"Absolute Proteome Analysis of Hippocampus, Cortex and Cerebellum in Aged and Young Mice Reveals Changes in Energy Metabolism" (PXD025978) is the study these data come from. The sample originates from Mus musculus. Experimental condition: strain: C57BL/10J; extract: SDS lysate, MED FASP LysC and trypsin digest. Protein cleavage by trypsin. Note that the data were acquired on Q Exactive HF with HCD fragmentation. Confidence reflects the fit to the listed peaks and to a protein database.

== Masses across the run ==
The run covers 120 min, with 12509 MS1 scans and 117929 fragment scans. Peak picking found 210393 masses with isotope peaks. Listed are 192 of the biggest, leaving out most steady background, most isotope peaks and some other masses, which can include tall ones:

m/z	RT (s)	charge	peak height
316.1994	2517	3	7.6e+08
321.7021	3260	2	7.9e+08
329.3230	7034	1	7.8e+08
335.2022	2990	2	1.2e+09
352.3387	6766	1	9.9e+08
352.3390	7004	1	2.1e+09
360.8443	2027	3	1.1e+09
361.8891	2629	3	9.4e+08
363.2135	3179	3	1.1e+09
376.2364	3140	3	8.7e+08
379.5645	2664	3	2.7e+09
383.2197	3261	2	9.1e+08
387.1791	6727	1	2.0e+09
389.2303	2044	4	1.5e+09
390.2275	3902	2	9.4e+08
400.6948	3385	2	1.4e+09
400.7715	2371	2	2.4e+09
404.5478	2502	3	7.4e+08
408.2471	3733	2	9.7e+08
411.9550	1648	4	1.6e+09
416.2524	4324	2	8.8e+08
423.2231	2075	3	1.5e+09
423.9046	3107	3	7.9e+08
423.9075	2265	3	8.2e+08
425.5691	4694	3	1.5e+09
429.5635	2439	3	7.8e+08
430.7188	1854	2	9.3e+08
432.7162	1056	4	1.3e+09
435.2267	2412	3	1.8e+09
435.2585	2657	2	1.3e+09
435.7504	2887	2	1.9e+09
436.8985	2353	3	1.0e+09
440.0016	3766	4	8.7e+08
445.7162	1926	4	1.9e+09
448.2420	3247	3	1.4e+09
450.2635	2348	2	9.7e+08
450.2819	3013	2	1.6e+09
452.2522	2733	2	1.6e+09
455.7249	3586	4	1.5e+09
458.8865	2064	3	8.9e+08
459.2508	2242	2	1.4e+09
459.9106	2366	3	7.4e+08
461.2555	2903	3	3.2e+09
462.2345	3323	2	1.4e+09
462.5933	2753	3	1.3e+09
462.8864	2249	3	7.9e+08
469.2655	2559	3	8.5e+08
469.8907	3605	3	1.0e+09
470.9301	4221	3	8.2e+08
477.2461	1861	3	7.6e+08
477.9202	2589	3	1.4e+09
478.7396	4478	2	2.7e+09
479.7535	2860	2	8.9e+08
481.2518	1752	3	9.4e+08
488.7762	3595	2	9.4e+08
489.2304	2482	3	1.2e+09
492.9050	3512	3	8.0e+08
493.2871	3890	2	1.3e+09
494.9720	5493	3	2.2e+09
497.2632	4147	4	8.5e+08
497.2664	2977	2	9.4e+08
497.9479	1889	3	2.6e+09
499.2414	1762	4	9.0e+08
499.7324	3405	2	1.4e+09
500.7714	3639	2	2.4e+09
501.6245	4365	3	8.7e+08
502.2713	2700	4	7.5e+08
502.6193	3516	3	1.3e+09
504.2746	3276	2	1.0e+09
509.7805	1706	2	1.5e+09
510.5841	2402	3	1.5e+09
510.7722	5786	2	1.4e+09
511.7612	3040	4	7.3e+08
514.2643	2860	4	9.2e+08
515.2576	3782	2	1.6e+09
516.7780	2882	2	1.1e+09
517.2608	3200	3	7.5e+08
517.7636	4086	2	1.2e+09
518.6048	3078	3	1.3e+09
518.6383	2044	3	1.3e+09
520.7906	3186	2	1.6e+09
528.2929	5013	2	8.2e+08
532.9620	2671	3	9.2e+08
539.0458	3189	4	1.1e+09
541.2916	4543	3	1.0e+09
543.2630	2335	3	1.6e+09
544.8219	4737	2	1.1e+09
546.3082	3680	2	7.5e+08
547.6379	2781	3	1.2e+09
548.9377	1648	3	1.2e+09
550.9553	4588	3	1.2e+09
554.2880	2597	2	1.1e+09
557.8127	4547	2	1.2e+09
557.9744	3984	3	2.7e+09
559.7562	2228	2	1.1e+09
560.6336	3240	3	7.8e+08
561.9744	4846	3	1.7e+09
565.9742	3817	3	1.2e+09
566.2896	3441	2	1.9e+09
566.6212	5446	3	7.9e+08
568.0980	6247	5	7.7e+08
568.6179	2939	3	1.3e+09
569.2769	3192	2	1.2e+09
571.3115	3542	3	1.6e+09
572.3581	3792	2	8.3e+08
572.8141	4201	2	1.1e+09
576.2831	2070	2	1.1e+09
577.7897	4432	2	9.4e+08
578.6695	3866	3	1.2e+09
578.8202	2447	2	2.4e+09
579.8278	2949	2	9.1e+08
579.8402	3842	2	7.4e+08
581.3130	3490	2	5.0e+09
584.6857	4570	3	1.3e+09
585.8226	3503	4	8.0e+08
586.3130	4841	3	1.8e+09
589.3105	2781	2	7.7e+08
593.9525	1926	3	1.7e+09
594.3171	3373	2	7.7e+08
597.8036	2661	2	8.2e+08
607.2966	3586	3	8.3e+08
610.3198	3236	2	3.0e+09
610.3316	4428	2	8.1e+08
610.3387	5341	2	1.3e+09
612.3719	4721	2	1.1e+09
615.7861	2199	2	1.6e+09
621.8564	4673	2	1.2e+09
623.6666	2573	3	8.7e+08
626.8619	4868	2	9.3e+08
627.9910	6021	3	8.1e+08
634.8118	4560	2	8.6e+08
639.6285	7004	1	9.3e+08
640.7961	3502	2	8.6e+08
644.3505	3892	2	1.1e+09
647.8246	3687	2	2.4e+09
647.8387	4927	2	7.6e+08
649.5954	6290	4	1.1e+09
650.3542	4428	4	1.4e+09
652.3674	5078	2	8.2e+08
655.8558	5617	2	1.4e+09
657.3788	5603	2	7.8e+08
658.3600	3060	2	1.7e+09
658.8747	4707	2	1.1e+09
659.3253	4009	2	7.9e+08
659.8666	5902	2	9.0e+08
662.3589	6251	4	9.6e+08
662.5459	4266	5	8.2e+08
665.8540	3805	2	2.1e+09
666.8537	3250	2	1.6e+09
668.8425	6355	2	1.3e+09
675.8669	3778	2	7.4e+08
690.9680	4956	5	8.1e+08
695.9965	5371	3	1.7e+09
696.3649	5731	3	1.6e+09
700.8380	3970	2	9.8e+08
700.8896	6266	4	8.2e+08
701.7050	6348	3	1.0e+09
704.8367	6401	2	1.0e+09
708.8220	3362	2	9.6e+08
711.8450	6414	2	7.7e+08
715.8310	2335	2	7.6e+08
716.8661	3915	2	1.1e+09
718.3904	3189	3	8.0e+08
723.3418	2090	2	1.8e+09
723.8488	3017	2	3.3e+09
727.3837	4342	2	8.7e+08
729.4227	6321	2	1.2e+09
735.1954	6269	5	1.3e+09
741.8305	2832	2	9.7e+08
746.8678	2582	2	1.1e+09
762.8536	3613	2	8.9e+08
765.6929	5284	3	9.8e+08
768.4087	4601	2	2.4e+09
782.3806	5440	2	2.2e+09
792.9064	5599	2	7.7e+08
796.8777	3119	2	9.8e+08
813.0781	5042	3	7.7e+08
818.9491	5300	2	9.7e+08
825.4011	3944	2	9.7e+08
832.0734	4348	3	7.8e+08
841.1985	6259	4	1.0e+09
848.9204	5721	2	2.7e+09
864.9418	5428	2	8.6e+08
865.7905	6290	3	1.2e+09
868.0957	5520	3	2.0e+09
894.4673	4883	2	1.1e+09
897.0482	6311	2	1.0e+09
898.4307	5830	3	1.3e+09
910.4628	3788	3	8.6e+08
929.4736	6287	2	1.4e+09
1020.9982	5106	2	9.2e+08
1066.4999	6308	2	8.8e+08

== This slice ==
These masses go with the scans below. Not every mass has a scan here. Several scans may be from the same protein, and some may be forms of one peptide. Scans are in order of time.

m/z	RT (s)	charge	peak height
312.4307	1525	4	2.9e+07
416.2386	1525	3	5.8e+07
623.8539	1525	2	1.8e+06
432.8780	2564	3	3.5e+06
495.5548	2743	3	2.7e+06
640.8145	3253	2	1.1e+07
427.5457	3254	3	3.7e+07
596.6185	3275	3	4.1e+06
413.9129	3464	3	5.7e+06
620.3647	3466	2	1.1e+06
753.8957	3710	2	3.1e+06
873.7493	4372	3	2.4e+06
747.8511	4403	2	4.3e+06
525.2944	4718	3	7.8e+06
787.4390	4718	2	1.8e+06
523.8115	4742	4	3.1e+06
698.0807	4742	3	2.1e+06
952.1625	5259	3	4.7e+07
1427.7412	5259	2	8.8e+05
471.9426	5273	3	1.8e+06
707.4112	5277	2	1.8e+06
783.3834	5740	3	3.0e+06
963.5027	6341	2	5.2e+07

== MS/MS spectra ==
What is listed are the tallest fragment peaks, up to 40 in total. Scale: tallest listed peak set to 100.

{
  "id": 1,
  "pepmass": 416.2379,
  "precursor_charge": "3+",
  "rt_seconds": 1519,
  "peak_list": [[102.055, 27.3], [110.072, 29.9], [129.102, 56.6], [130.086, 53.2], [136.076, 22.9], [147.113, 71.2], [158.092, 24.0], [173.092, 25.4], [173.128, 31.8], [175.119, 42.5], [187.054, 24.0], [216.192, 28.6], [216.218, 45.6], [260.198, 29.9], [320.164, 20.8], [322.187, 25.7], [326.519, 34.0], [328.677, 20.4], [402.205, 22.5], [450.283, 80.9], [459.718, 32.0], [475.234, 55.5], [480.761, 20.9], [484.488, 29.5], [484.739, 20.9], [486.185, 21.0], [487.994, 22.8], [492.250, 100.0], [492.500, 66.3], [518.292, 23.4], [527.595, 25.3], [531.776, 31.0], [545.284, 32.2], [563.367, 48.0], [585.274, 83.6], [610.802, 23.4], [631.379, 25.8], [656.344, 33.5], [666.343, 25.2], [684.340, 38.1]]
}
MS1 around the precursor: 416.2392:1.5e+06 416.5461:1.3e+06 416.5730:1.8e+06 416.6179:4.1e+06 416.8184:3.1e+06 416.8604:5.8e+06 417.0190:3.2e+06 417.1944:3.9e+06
Ion assignments: y1-H2O (129.10) | y1-NH3 (130.09) | y1 (147.11) | y3 (450.28) | y4 (563.37) | b6 (585.27) | a7 (656.34) | b7 (684.34)
Proposed peptide: ADRAGNVIFRK
Confidence: 0.90
Other candidates: none in contention
From: Succinyl-CoA:3-ketoacid coenzyme A transferase 1, mitochondrial (Oxct1, Q9D0K2)

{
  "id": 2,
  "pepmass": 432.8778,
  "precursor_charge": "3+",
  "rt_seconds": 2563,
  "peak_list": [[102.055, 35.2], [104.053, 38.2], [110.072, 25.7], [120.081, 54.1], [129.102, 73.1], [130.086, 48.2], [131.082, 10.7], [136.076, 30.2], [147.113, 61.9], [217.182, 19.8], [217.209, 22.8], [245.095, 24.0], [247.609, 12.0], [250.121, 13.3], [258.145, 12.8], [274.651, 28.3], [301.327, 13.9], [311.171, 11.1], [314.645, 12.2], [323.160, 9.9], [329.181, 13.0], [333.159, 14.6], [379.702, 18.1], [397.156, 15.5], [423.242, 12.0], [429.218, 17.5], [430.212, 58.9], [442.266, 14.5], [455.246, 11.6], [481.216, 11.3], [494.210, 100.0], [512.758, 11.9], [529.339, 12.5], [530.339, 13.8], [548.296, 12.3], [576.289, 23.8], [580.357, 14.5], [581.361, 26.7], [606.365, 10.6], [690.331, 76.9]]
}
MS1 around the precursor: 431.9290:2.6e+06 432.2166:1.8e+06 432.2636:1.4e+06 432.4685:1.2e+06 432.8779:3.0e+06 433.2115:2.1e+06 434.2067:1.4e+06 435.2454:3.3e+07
Ion assignments: M immonium (104.05) | F immonium (120.08) | y1-H2O (129.10) | y1-NH3 (130.09) | a2 (131.08) | y1 (147.11) | int(PM[Oxidation]) (245.10) | y4 2+ (247.61) | y2 (250.12) | y3-CH4SO (333.16) | y3 (397.16) | b4 (429.22) | y4-CH4SO (430.21) | y4 (494.21) | a5 (548.30) | b5 (576.29) | b6 (690.33)
Proposed peptide: SARNFNLPM[Oxidation]CK
Confidence: 0.99
Other candidates: none in contention
From: Succinyl-CoA:3-ketoacid coenzyme A transferase 1, mitochondrial (Oxct1, Q9D0K2)

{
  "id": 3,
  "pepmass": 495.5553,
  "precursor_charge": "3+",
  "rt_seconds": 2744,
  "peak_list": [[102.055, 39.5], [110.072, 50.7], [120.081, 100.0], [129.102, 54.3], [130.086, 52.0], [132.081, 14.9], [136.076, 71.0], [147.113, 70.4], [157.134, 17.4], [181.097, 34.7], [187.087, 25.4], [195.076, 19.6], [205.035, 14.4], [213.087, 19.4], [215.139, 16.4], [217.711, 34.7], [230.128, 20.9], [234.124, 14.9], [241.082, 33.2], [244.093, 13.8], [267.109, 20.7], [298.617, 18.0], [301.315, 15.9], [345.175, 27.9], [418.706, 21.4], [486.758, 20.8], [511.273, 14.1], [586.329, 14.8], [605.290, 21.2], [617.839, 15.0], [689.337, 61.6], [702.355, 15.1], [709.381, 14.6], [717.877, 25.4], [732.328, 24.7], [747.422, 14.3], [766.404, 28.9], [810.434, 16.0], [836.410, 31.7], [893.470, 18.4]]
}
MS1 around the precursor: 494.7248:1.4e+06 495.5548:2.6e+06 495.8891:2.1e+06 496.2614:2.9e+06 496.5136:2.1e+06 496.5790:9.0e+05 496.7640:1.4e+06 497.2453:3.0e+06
Ion assignments: a1 (102.06) | F immonium (120.08) | y1-H2O (129.10) | y1-NH3 (130.09) | y1 (147.11) | b2-H2O (241.08) | y6 2+ (345.18) | y7 2+ (418.71) | y5 (586.33) | y6 (689.34) | y7 (836.41)
Proposed peptide: EEENFFCGRPEK
Confidence: 0.90
Other candidates: none in contention
From: Protein dispatched homolog 2 (Disp2, Q8CIP5)

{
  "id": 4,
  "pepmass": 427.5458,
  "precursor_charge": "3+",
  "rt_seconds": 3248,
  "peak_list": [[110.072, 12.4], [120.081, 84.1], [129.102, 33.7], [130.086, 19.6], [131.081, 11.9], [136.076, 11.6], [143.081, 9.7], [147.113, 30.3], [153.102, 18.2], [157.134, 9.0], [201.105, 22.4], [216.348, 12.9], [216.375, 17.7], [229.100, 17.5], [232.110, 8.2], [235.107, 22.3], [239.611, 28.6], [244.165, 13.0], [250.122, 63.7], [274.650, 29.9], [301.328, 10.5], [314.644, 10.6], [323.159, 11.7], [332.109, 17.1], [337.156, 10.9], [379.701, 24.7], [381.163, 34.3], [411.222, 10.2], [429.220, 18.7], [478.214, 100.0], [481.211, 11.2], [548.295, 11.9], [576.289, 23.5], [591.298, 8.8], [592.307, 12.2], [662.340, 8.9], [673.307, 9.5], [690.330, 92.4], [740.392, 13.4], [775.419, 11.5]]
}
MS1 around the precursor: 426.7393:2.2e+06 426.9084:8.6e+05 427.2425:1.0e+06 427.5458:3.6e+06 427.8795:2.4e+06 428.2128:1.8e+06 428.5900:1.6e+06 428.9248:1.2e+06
Relative to scan 2, this peptide measures about 16.00 Da lighter. The peaks in common include scan 2's b4, b5, b6, y1 and y2. Shifted by that mass, divided by the ion's charge: scan 2's y3 to 381.16, y4 to 478.21, y4 2+ to 239.61.
Ion assignments: F immonium (120.08) | y1-H2O (129.10) | y1-NH3 (130.09) | a2 (131.08) | y1 (147.11) | int(PM-CO) (201.11) | int(PM) (229.10) | y2-H2O (232.11) | y4 2+ (239.61) | y2 (250.12) | int(PMC) (332.11) | b6-NH3 2+ (337.16) | y3 (381.16) | b4 (429.22) | y4 (478.21) | a5 (548.30) | b5 (576.29) | y5 (591.30) | a6 (662.34) | b6-NH3 (673.31) | b6 (690.33)
Proposed peptide: SARNFNLPMCK
Confidence: 0.99
Other candidates: none in contention
From: Succinyl-CoA:3-ketoacid coenzyme A transferase 1, mitochondrial (Oxct1, Q9D0K2)

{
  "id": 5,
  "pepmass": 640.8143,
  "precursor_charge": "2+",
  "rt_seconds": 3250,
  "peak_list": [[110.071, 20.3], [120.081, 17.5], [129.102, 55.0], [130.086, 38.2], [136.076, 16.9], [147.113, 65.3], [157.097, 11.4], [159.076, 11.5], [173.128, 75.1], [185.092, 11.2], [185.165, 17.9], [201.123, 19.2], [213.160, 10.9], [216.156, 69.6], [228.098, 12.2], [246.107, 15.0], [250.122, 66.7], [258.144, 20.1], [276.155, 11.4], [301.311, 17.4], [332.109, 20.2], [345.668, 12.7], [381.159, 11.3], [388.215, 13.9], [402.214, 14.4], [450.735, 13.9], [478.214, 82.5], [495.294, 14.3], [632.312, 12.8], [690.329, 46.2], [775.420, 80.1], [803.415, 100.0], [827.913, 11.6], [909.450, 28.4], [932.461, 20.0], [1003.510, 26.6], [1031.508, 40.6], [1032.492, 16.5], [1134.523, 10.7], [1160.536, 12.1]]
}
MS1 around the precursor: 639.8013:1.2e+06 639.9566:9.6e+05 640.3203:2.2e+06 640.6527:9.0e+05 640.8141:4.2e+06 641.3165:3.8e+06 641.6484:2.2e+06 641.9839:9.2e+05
Same neutral mass as scan 4, in a different charge state and at about the same time. The peaks in common include scan 4's b6, y1, y2, y3 and y4.
Ion assignments: F immonium (120.08) | y1-H2O (129.10) | y1-NH3 (130.09) | y1 (147.11) | b2 (159.08) | y2 (250.12) | int(PMC) (332.11) | b6 2+ (345.67) | y3 (381.16) | b7 2+ (402.21) | b8 2+ (450.74) | y4 (478.21) | b6 (690.33) | a7 (775.42) | b7 (803.42) | a9 (1003.51) | b9 (1031.51) | b10 (1134.52)
Proposed peptide: SARNFNLPMCK
Confidence: 0.99
Other candidates: none in contention
From: Succinyl-CoA:3-ketoacid coenzyme A transferase 1, mitochondrial (Oxct1, Q9D0K2)

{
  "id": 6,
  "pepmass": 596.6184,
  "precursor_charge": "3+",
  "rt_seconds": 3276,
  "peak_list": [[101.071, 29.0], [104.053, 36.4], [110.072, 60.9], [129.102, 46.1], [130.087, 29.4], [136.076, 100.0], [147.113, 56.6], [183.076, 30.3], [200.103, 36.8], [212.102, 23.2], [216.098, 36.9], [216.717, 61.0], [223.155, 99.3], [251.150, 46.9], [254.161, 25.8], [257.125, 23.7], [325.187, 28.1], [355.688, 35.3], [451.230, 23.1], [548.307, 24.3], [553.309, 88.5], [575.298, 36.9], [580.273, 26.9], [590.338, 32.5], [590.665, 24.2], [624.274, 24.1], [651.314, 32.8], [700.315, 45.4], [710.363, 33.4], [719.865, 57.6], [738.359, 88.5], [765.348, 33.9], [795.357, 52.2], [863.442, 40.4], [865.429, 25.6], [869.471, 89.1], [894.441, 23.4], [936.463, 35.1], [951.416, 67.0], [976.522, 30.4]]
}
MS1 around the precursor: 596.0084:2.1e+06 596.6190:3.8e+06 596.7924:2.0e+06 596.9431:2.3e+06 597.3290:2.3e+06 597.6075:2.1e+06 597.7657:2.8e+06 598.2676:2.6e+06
Ion assignments: M immonium (104.05) | Y immonium (136.08) | y3 (451.23) | b5 (575.30) | y4 (580.27) | y5 (651.31) | a6 (710.36) | b6 (738.36) | y6 (765.35) | b8 (894.44) | y8 (951.42)
Proposed peptide: RMISSYVGENAEFER
Confidence: 0.99
Other candidates: none in contention
From: Succinyl-CoA:3-ketoacid coenzyme A transferase 1, mitochondrial (Oxct1, Q9D0K2)

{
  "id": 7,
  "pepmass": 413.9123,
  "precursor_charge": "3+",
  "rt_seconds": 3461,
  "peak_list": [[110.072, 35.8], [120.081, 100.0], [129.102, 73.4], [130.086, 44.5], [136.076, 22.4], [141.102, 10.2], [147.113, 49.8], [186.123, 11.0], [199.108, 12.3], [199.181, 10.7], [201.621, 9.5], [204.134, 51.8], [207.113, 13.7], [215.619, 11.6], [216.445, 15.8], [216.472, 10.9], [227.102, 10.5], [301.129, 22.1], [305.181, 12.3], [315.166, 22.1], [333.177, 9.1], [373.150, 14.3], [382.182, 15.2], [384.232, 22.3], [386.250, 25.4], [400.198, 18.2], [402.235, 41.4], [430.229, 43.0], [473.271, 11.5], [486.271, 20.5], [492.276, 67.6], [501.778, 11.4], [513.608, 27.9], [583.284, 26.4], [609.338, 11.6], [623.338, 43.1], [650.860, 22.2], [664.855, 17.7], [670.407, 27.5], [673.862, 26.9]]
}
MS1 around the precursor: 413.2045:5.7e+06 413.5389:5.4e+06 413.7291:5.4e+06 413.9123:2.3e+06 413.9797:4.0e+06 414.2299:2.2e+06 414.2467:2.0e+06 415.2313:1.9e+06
Ion assignments: y1-H2O (129.10) | y1-NH3 (130.09) | y1 (147.11) | y2-H2O (186.12) | a2 (199.18) | y4 2+ (201.62) | y2 (204.13) | y3 (305.18) | b7 2+ (384.23) | y4 (402.24) | y5 (473.27) | b6 (670.41)
Proposed peptide: LLRLACPAPTGK
Confidence: 0.99
Other candidates: none in contention
From: Proline-rich transmembrane protein 3 (Prrt3, Q6PE13)

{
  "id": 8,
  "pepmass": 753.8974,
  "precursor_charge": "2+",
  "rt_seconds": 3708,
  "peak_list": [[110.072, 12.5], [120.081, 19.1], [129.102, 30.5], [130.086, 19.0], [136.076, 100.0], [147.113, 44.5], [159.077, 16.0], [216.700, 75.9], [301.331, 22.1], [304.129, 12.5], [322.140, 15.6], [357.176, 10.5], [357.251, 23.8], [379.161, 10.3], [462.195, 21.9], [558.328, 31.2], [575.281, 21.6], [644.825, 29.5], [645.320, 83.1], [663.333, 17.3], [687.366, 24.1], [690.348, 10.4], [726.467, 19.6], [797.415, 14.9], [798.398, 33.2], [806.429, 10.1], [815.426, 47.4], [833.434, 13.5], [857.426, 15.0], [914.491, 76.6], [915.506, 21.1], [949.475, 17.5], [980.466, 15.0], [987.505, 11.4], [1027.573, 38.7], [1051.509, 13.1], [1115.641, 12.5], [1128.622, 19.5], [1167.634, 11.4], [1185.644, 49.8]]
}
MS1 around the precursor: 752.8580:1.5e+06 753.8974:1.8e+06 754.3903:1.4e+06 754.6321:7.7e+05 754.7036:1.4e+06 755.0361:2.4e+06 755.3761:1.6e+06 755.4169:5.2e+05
Ion assignments: y1-H2O (129.10) | y1-NH3 (130.09) | Y immonium (136.08) | y1 (147.11) | b2 (159.08) | b3-H2O (304.13) | b3 (322.14) | int(VQE) (357.18) | y3 (357.25) | b4 (379.16) | b5-H2O (462.20) | y6 (558.33) | b6-H2O (575.28) | y7 (687.37) | y8-H2O (797.42) | y8-NH3 (798.40) | y8 (815.43) | y9 (914.49) | b9 (949.48) | y10 (1027.57) | y11 (1128.62) | y12-H2O (1167.63) | y12 (1185.64)
Proposed peptide: TGYGTLVQEGGSPIK
Confidence: 0.90
Other candidates: none in contention
From: Succinyl-CoA:3-ketoacid coenzyme A transferase 1, mitochondrial (Oxct1, Q9D0K2)

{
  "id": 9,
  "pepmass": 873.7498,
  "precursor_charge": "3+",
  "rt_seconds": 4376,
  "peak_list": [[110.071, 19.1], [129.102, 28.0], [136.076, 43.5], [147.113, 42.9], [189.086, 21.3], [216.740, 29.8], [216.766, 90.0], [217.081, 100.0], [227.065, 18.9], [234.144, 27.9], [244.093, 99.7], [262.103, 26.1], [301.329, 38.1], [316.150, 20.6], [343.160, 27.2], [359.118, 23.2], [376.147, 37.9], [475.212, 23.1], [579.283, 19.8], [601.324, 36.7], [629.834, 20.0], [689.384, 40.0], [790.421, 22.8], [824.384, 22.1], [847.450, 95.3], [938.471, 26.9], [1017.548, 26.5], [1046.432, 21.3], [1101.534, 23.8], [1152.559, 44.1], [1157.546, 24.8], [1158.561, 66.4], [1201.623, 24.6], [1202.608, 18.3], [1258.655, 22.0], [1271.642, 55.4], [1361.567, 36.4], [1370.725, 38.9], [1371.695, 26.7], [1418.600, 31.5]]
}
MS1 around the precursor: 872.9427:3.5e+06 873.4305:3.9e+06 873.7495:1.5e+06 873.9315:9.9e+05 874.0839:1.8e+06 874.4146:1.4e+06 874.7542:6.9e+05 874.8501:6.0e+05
Ion assignments: y1-H2O (129.10) | Y immonium (136.08) | y1 (147.11) | a2 (189.09) | b2 (217.08) | y2 (234.14) | b3 (316.15) | int(GGLD) (343.16) | y13 2+ (601.32) | y14 2+ (629.83) | y7 (689.38) | y8 (790.42) | y9 (847.45) | y11 (1017.55) | y23 2+ (1152.56) | y14 (1258.66) | b12 (1361.57) | b13 (1418.60)
Proposed peptide: SEVPERPNN[Deamidated]CYAGPSGLGTGGLDISK
Confidence: 0.40
Other candidates: SEVPERPN[Deamidated]NCYAGPSGLGTGGLDISK (prob. 0.40)
From: Proline-rich transmembrane protein 3 (Prrt3, Q6PE13), if the peptide is right

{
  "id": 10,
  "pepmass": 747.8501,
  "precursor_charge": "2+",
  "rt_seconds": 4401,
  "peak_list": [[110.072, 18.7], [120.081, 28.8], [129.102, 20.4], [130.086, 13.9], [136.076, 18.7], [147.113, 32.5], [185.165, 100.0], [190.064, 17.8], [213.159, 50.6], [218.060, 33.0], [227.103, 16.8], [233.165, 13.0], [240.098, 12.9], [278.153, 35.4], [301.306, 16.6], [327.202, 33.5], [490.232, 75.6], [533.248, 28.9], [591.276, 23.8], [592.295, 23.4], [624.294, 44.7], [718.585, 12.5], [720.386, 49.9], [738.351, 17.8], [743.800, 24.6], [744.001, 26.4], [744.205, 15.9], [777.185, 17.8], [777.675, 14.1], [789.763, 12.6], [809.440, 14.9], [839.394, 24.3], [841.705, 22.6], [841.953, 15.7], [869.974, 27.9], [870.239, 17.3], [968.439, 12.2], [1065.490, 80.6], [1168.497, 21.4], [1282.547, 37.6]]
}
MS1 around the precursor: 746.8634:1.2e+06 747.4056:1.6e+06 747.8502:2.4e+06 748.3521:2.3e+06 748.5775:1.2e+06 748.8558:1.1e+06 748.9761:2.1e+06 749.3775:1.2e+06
Ion assignments: F immonium (120.08) | y1-H2O (129.10) | y1-NH3 (130.09) | y1 (147.11) | a2 (185.17) | int(NC-CO) (190.06) | b2 (213.16) | int(NC) (218.06) | int(PE) (227.10) | y2 (278.15) | b3 (327.20) | y4 (490.23) | y9 2+ (533.25) | y5 (591.28) | y6 (738.35) | y7 (839.39) | y8 (968.44) | y9 (1065.49) | y10 (1168.50) | y11 (1282.55)
Proposed peptide: LVNCPETFTPDMK
Confidence: 0.99
Other candidates: none in contention
From: Pyruvate dehydrogenase phosphatase regulatory subunit, mitochondrial (Pdpr, Q7TSQ8)

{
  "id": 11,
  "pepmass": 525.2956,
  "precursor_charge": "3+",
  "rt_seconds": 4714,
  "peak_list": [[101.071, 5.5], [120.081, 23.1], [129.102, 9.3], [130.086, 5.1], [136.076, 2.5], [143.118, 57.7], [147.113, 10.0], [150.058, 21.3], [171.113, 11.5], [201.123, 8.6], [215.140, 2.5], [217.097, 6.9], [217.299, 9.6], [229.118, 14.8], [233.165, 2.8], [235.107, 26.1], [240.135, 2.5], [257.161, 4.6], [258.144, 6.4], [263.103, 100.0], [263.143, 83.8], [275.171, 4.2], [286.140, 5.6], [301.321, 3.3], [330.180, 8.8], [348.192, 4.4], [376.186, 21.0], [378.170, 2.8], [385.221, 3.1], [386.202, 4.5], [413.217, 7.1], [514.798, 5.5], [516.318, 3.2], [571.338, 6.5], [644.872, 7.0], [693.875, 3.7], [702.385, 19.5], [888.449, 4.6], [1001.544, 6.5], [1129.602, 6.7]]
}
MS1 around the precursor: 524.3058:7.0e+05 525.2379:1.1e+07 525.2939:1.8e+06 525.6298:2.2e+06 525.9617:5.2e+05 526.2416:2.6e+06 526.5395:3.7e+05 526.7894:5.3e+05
Ion assignments: Q immonium (101.07) | F immonium (120.08) | y1-H2O (129.10) | y1-NH3 (130.09) | a2 (143.12) | y1 (147.11) | b2 (171.11) | y2-H2O (257.16) | a3 (258.14) | y2 (275.17) | b3 (286.14) | int(IDF) (376.19) | y3-H2O (385.22) | y3-NH3 (386.20) | y9 2+ (514.80) | y4 (516.32) | y10 2+ (571.34) | y11 2+ (644.87) | y12-NH3 2+ (693.88) | y12 2+ (702.39)
Proposed peptide: GIDFIGRDALLQQK
Confidence: 0.99
Other candidates: none in contention
From: Pyruvate dehydrogenase phosphatase regulatory subunit, mitochondrial (Pdpr, Q7TSQ8)

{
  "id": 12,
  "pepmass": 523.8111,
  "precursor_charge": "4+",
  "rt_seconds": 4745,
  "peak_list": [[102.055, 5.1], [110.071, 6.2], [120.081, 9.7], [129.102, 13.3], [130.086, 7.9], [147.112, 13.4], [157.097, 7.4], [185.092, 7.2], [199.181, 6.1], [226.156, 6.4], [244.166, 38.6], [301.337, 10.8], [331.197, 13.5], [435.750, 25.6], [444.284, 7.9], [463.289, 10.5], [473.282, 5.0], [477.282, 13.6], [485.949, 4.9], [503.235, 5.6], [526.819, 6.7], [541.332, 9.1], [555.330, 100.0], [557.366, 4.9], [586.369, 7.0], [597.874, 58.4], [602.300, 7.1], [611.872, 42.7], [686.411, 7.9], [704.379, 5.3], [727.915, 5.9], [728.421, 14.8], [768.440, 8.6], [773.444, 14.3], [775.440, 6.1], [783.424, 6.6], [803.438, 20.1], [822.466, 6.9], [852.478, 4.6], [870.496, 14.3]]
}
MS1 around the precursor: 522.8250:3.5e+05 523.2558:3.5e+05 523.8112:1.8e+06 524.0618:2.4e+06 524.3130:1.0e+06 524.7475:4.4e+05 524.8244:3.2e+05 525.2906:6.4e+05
Ion assignments: E immonium (102.06) | y1-H2O (129.10) | y1-NH3 (130.09) | y1 (147.11) | y3-H2O 2+ (157.10) | int(PS) (185.09) | y2-H2O (226.16) | y2 (244.17) | y3 (331.20) | y8 2+ (435.75) | y4 (444.28) | b8 2+ (477.28) | b9 2+ (526.82) | y15 3+ (541.33) | b10 2+ (555.33) | y5 (557.37) | b11 2+ (611.87) | y6 (686.41) | b14 2+ (768.44) | y7 (773.44) | y8-H2O (852.48) | y8 (870.50)
Proposed peptide: RINSRLNVVGIPSEIISPK
Confidence: 0.99
Other candidates: none in contention
From: Pyruvate dehydrogenase phosphatase regulatory subunit, mitochondrial (Pdpr, Q7TSQ8)

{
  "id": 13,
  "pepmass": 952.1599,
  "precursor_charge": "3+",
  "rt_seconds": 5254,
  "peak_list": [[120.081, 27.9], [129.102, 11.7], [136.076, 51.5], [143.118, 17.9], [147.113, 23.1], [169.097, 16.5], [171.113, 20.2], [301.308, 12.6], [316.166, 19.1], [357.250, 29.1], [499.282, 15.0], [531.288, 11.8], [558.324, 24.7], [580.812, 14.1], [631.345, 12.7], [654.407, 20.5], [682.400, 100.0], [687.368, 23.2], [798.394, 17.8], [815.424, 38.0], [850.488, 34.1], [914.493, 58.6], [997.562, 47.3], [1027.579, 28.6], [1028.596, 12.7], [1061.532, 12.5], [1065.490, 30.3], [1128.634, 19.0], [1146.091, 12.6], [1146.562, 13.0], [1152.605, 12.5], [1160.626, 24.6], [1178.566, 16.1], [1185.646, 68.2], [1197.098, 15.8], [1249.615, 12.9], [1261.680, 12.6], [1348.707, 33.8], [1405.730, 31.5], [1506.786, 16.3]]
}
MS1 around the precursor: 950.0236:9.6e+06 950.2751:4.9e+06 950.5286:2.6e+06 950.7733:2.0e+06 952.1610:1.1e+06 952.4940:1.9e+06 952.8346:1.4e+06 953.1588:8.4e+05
Relative to scan 8, the neutral mass is about 1347.68 Da heavier. Shared peaks include scan 8's y3, y6, y7, y8, y9, y10, y11 and y12. Moved by the same mass: scan 8's b2 to 1506.79 (b16 here).
Ion assignments: F immonium (120.08) | y1-H2O (129.10) | Y immonium (136.08) | y1 (147.11) | int(PA) (169.10) | int(PAF) (316.17) | y3 (357.25) | b11 2+ (499.28) | y6 (558.32) | b12 2+ (580.81) | b13 2+ (631.35) | a8 (654.41) | b8 (682.40) | y7 (687.37) | y8-NH3 (798.39) | y8 (815.42) | b10 (850.49) | y9 (914.49) | b11 (997.56) | y10 (1027.58) | y11 (1128.63) | b12 (1160.63) | y12 (1185.65) | b25-H2O 2+ (1197.10) | b26 2+ (1249.62) | b13 (1261.68) | b14 (1348.71) | y14 (1405.73) | b16 (1506.79)
Proposed peptide: IRAGGAGVPAFYTSTGYGTLVQEGGSPIK
Confidence: 0.99
Other candidates: none in contention
From: Succinyl-CoA:3-ketoacid coenzyme A transferase 1, mitochondrial (Oxct1, Q9D0K2)

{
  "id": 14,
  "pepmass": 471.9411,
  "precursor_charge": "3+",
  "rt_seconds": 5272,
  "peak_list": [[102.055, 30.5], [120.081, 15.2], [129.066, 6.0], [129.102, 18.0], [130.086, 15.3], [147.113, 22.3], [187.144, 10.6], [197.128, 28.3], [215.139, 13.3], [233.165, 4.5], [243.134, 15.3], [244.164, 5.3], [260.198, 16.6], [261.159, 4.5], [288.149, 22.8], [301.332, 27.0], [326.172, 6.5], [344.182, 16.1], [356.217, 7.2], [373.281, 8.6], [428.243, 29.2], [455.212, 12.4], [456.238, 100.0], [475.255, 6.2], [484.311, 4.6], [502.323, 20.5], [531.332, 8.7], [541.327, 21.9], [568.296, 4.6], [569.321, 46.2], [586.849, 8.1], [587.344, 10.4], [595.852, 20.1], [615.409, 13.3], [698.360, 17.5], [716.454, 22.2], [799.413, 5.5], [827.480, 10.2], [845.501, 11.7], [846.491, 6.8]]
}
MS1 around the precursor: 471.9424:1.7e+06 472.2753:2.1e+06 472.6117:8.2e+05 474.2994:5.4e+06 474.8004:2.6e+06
Ion assignments: E immonium (102.06) | y1-H2O (129.10) | y1-NH3 (130.09) | y1 (147.11) | y3 2+ (187.14) | int(TL-H2O) (197.13) | int(TL) (215.14) | int(LE) (243.13) | y2 (260.20) | b2 (288.15) | int(LET-H2O) (326.17) | int(LET) (344.18) | int(LEI) (356.22) | y3 (373.28) | a4 (428.24) | b4 (456.24) | y4-H2O (484.31) | y4 (502.32) | a5 (541.33) | b5 (569.32) | y5 (615.41) | b6 (698.36) | y6 (716.45) | b7 (799.41) | y7-H2O (827.48) | y7 (845.50)
Proposed peptide: RMPALETLEILK
Confidence: 0.99
Other candidates: none in contention
From: Pyruvate dehydrogenase phosphatase regulatory subunit, mitochondrial (Pdpr, Q7TSQ8)

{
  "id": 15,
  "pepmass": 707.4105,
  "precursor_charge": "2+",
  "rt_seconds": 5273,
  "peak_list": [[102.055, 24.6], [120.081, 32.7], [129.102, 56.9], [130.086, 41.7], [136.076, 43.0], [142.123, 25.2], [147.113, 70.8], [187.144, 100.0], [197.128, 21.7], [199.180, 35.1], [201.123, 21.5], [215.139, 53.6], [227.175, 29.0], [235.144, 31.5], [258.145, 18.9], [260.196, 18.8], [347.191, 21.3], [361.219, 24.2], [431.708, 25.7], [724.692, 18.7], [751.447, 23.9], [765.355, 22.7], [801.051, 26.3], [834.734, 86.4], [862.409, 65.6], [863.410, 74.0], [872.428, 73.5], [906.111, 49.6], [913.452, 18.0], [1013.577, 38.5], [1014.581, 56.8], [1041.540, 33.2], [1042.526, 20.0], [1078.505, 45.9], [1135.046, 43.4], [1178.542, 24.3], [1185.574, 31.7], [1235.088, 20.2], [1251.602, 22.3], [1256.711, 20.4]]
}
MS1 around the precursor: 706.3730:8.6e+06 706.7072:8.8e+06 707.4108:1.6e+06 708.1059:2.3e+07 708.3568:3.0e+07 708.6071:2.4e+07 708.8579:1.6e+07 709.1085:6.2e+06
Ion assignments: E immonium (102.06) | y1-H2O (129.10) | y1-NH3 (130.09) | y1 (147.11) | y2 (260.20) | b9 (1041.54)
Proposed peptide: RMPALETLEILK
Confidence: 0.90
Other candidates: none in contention
From: Pyruvate dehydrogenase phosphatase regulatory subunit, mitochondrial (Pdpr, Q7TSQ8)
Likely also present: YVPRAVLVDLEPGTMDSVR, charge 3, m/z 706.37; its peaks: y3 (361.22) | y7 (765.36) | y8 (862.41) | b9 (1013.58)

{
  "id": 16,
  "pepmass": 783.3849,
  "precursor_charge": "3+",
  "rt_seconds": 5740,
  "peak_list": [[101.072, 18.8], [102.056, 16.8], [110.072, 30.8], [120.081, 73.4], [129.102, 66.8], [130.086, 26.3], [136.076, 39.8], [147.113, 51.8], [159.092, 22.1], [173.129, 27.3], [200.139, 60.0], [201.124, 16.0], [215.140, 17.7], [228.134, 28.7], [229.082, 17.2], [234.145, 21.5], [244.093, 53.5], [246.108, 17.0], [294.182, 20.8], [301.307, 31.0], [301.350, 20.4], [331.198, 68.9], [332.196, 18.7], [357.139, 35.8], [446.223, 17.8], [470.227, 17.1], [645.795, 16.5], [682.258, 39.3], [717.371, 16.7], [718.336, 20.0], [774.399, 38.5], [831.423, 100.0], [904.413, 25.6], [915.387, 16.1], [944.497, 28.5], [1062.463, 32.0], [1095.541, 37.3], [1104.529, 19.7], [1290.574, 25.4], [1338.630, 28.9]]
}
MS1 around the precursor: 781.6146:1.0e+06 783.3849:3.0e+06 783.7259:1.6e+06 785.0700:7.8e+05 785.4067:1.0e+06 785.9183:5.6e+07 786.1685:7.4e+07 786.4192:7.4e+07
Ion assignments: E immonium (102.06) | F immonium (120.08) | y1-H2O (129.10) | y1-NH3 (130.09) | y1 (147.11) | int(LGG) (228.13) | y2 (234.15) | y3 (331.20) | y4 (446.22) | b14 2+ (645.80) | y7 (717.37) | y8 (774.40) | y9 (831.42) | b11 (915.39) | y10 (944.50) | b12 (1062.46) | b14 (1290.57)
Proposed peptide: KPAAGCGGTGDFVELLGGTGLDPSK picked at isotope +1
Confidence: 0.90
Other candidates: none in contention
From: Corticotropin-releasing factor-binding protein (Crhbp, Q60571)

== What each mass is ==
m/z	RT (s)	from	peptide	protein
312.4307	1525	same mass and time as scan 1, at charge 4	ADRAGNVIFRK	Oxct1
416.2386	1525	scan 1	ADRAGNVIFRK	Oxct1
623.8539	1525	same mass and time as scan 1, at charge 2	ADRAGNVIFRK	Oxct1
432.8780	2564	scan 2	SARNFNLPM[Oxidation]CK	Oxct1
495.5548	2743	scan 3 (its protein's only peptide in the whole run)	EEENFFCGRPEK	Disp2 (rests on one peptide)
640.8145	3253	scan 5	SARNFNLPMCK	Oxct1
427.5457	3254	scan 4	SARNFNLPMCK	Oxct1
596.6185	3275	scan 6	RMISSYVGENAEFER	Oxct1
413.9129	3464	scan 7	LLRLACPAPTGK	Prrt3
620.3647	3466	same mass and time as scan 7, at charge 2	LLRLACPAPTGK	Prrt3
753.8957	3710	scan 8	TGYGTLVQEGGSPIK	Oxct1
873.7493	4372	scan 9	SEVPERPNN[Deamidated]CYAGPSGLGTGGLDISK (only a guess)	Prrt3, if the peptide is right
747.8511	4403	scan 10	LVNCPETFTPDMK	Pdpr
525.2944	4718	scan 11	GIDFIGRDALLQQK	Pdpr
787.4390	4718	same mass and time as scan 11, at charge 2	GIDFIGRDALLQQK	Pdpr
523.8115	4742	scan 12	RINSRLNVVGIPSEIISPK	Pdpr
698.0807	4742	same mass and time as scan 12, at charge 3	RINSRLNVVGIPSEIISPK	Pdpr
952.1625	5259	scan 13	IRAGGAGVPAFYTSTGYGTLVQEGGSPIK	Oxct1
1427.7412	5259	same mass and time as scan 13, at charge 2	IRAGGAGVPAFYTSTGYGTLVQEGGSPIK	Oxct1
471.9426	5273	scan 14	RMPALETLEILK	Pdpr
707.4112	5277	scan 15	RMPALETLEILK	Pdpr
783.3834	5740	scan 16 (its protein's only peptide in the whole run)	KPAAGCGGTGDFVELLGGTGLDPSK picked at isotope +1	Crhbp (rests on one peptide)
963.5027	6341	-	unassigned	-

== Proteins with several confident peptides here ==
- Scans 1, 2, 4, 5, 6, 8 and 13: 5 peptides of Succinyl-CoA:3-ketoacid coenzyme A transferase 1, mitochondrial (Oxct1, Q9D0K2). These scans cover residues 110-124, 145-173 and 215-236 of its 520 residues.
- Scans 10, 11, 12, 14 and 15: 4 peptides of Pyruvate dehydrogenase phosphatase regulatory subunit, mitochondrial (Pdpr, Q7TSQ8). These scans cover residues 141-159, 341-365 and 745-758 of its 878 residues.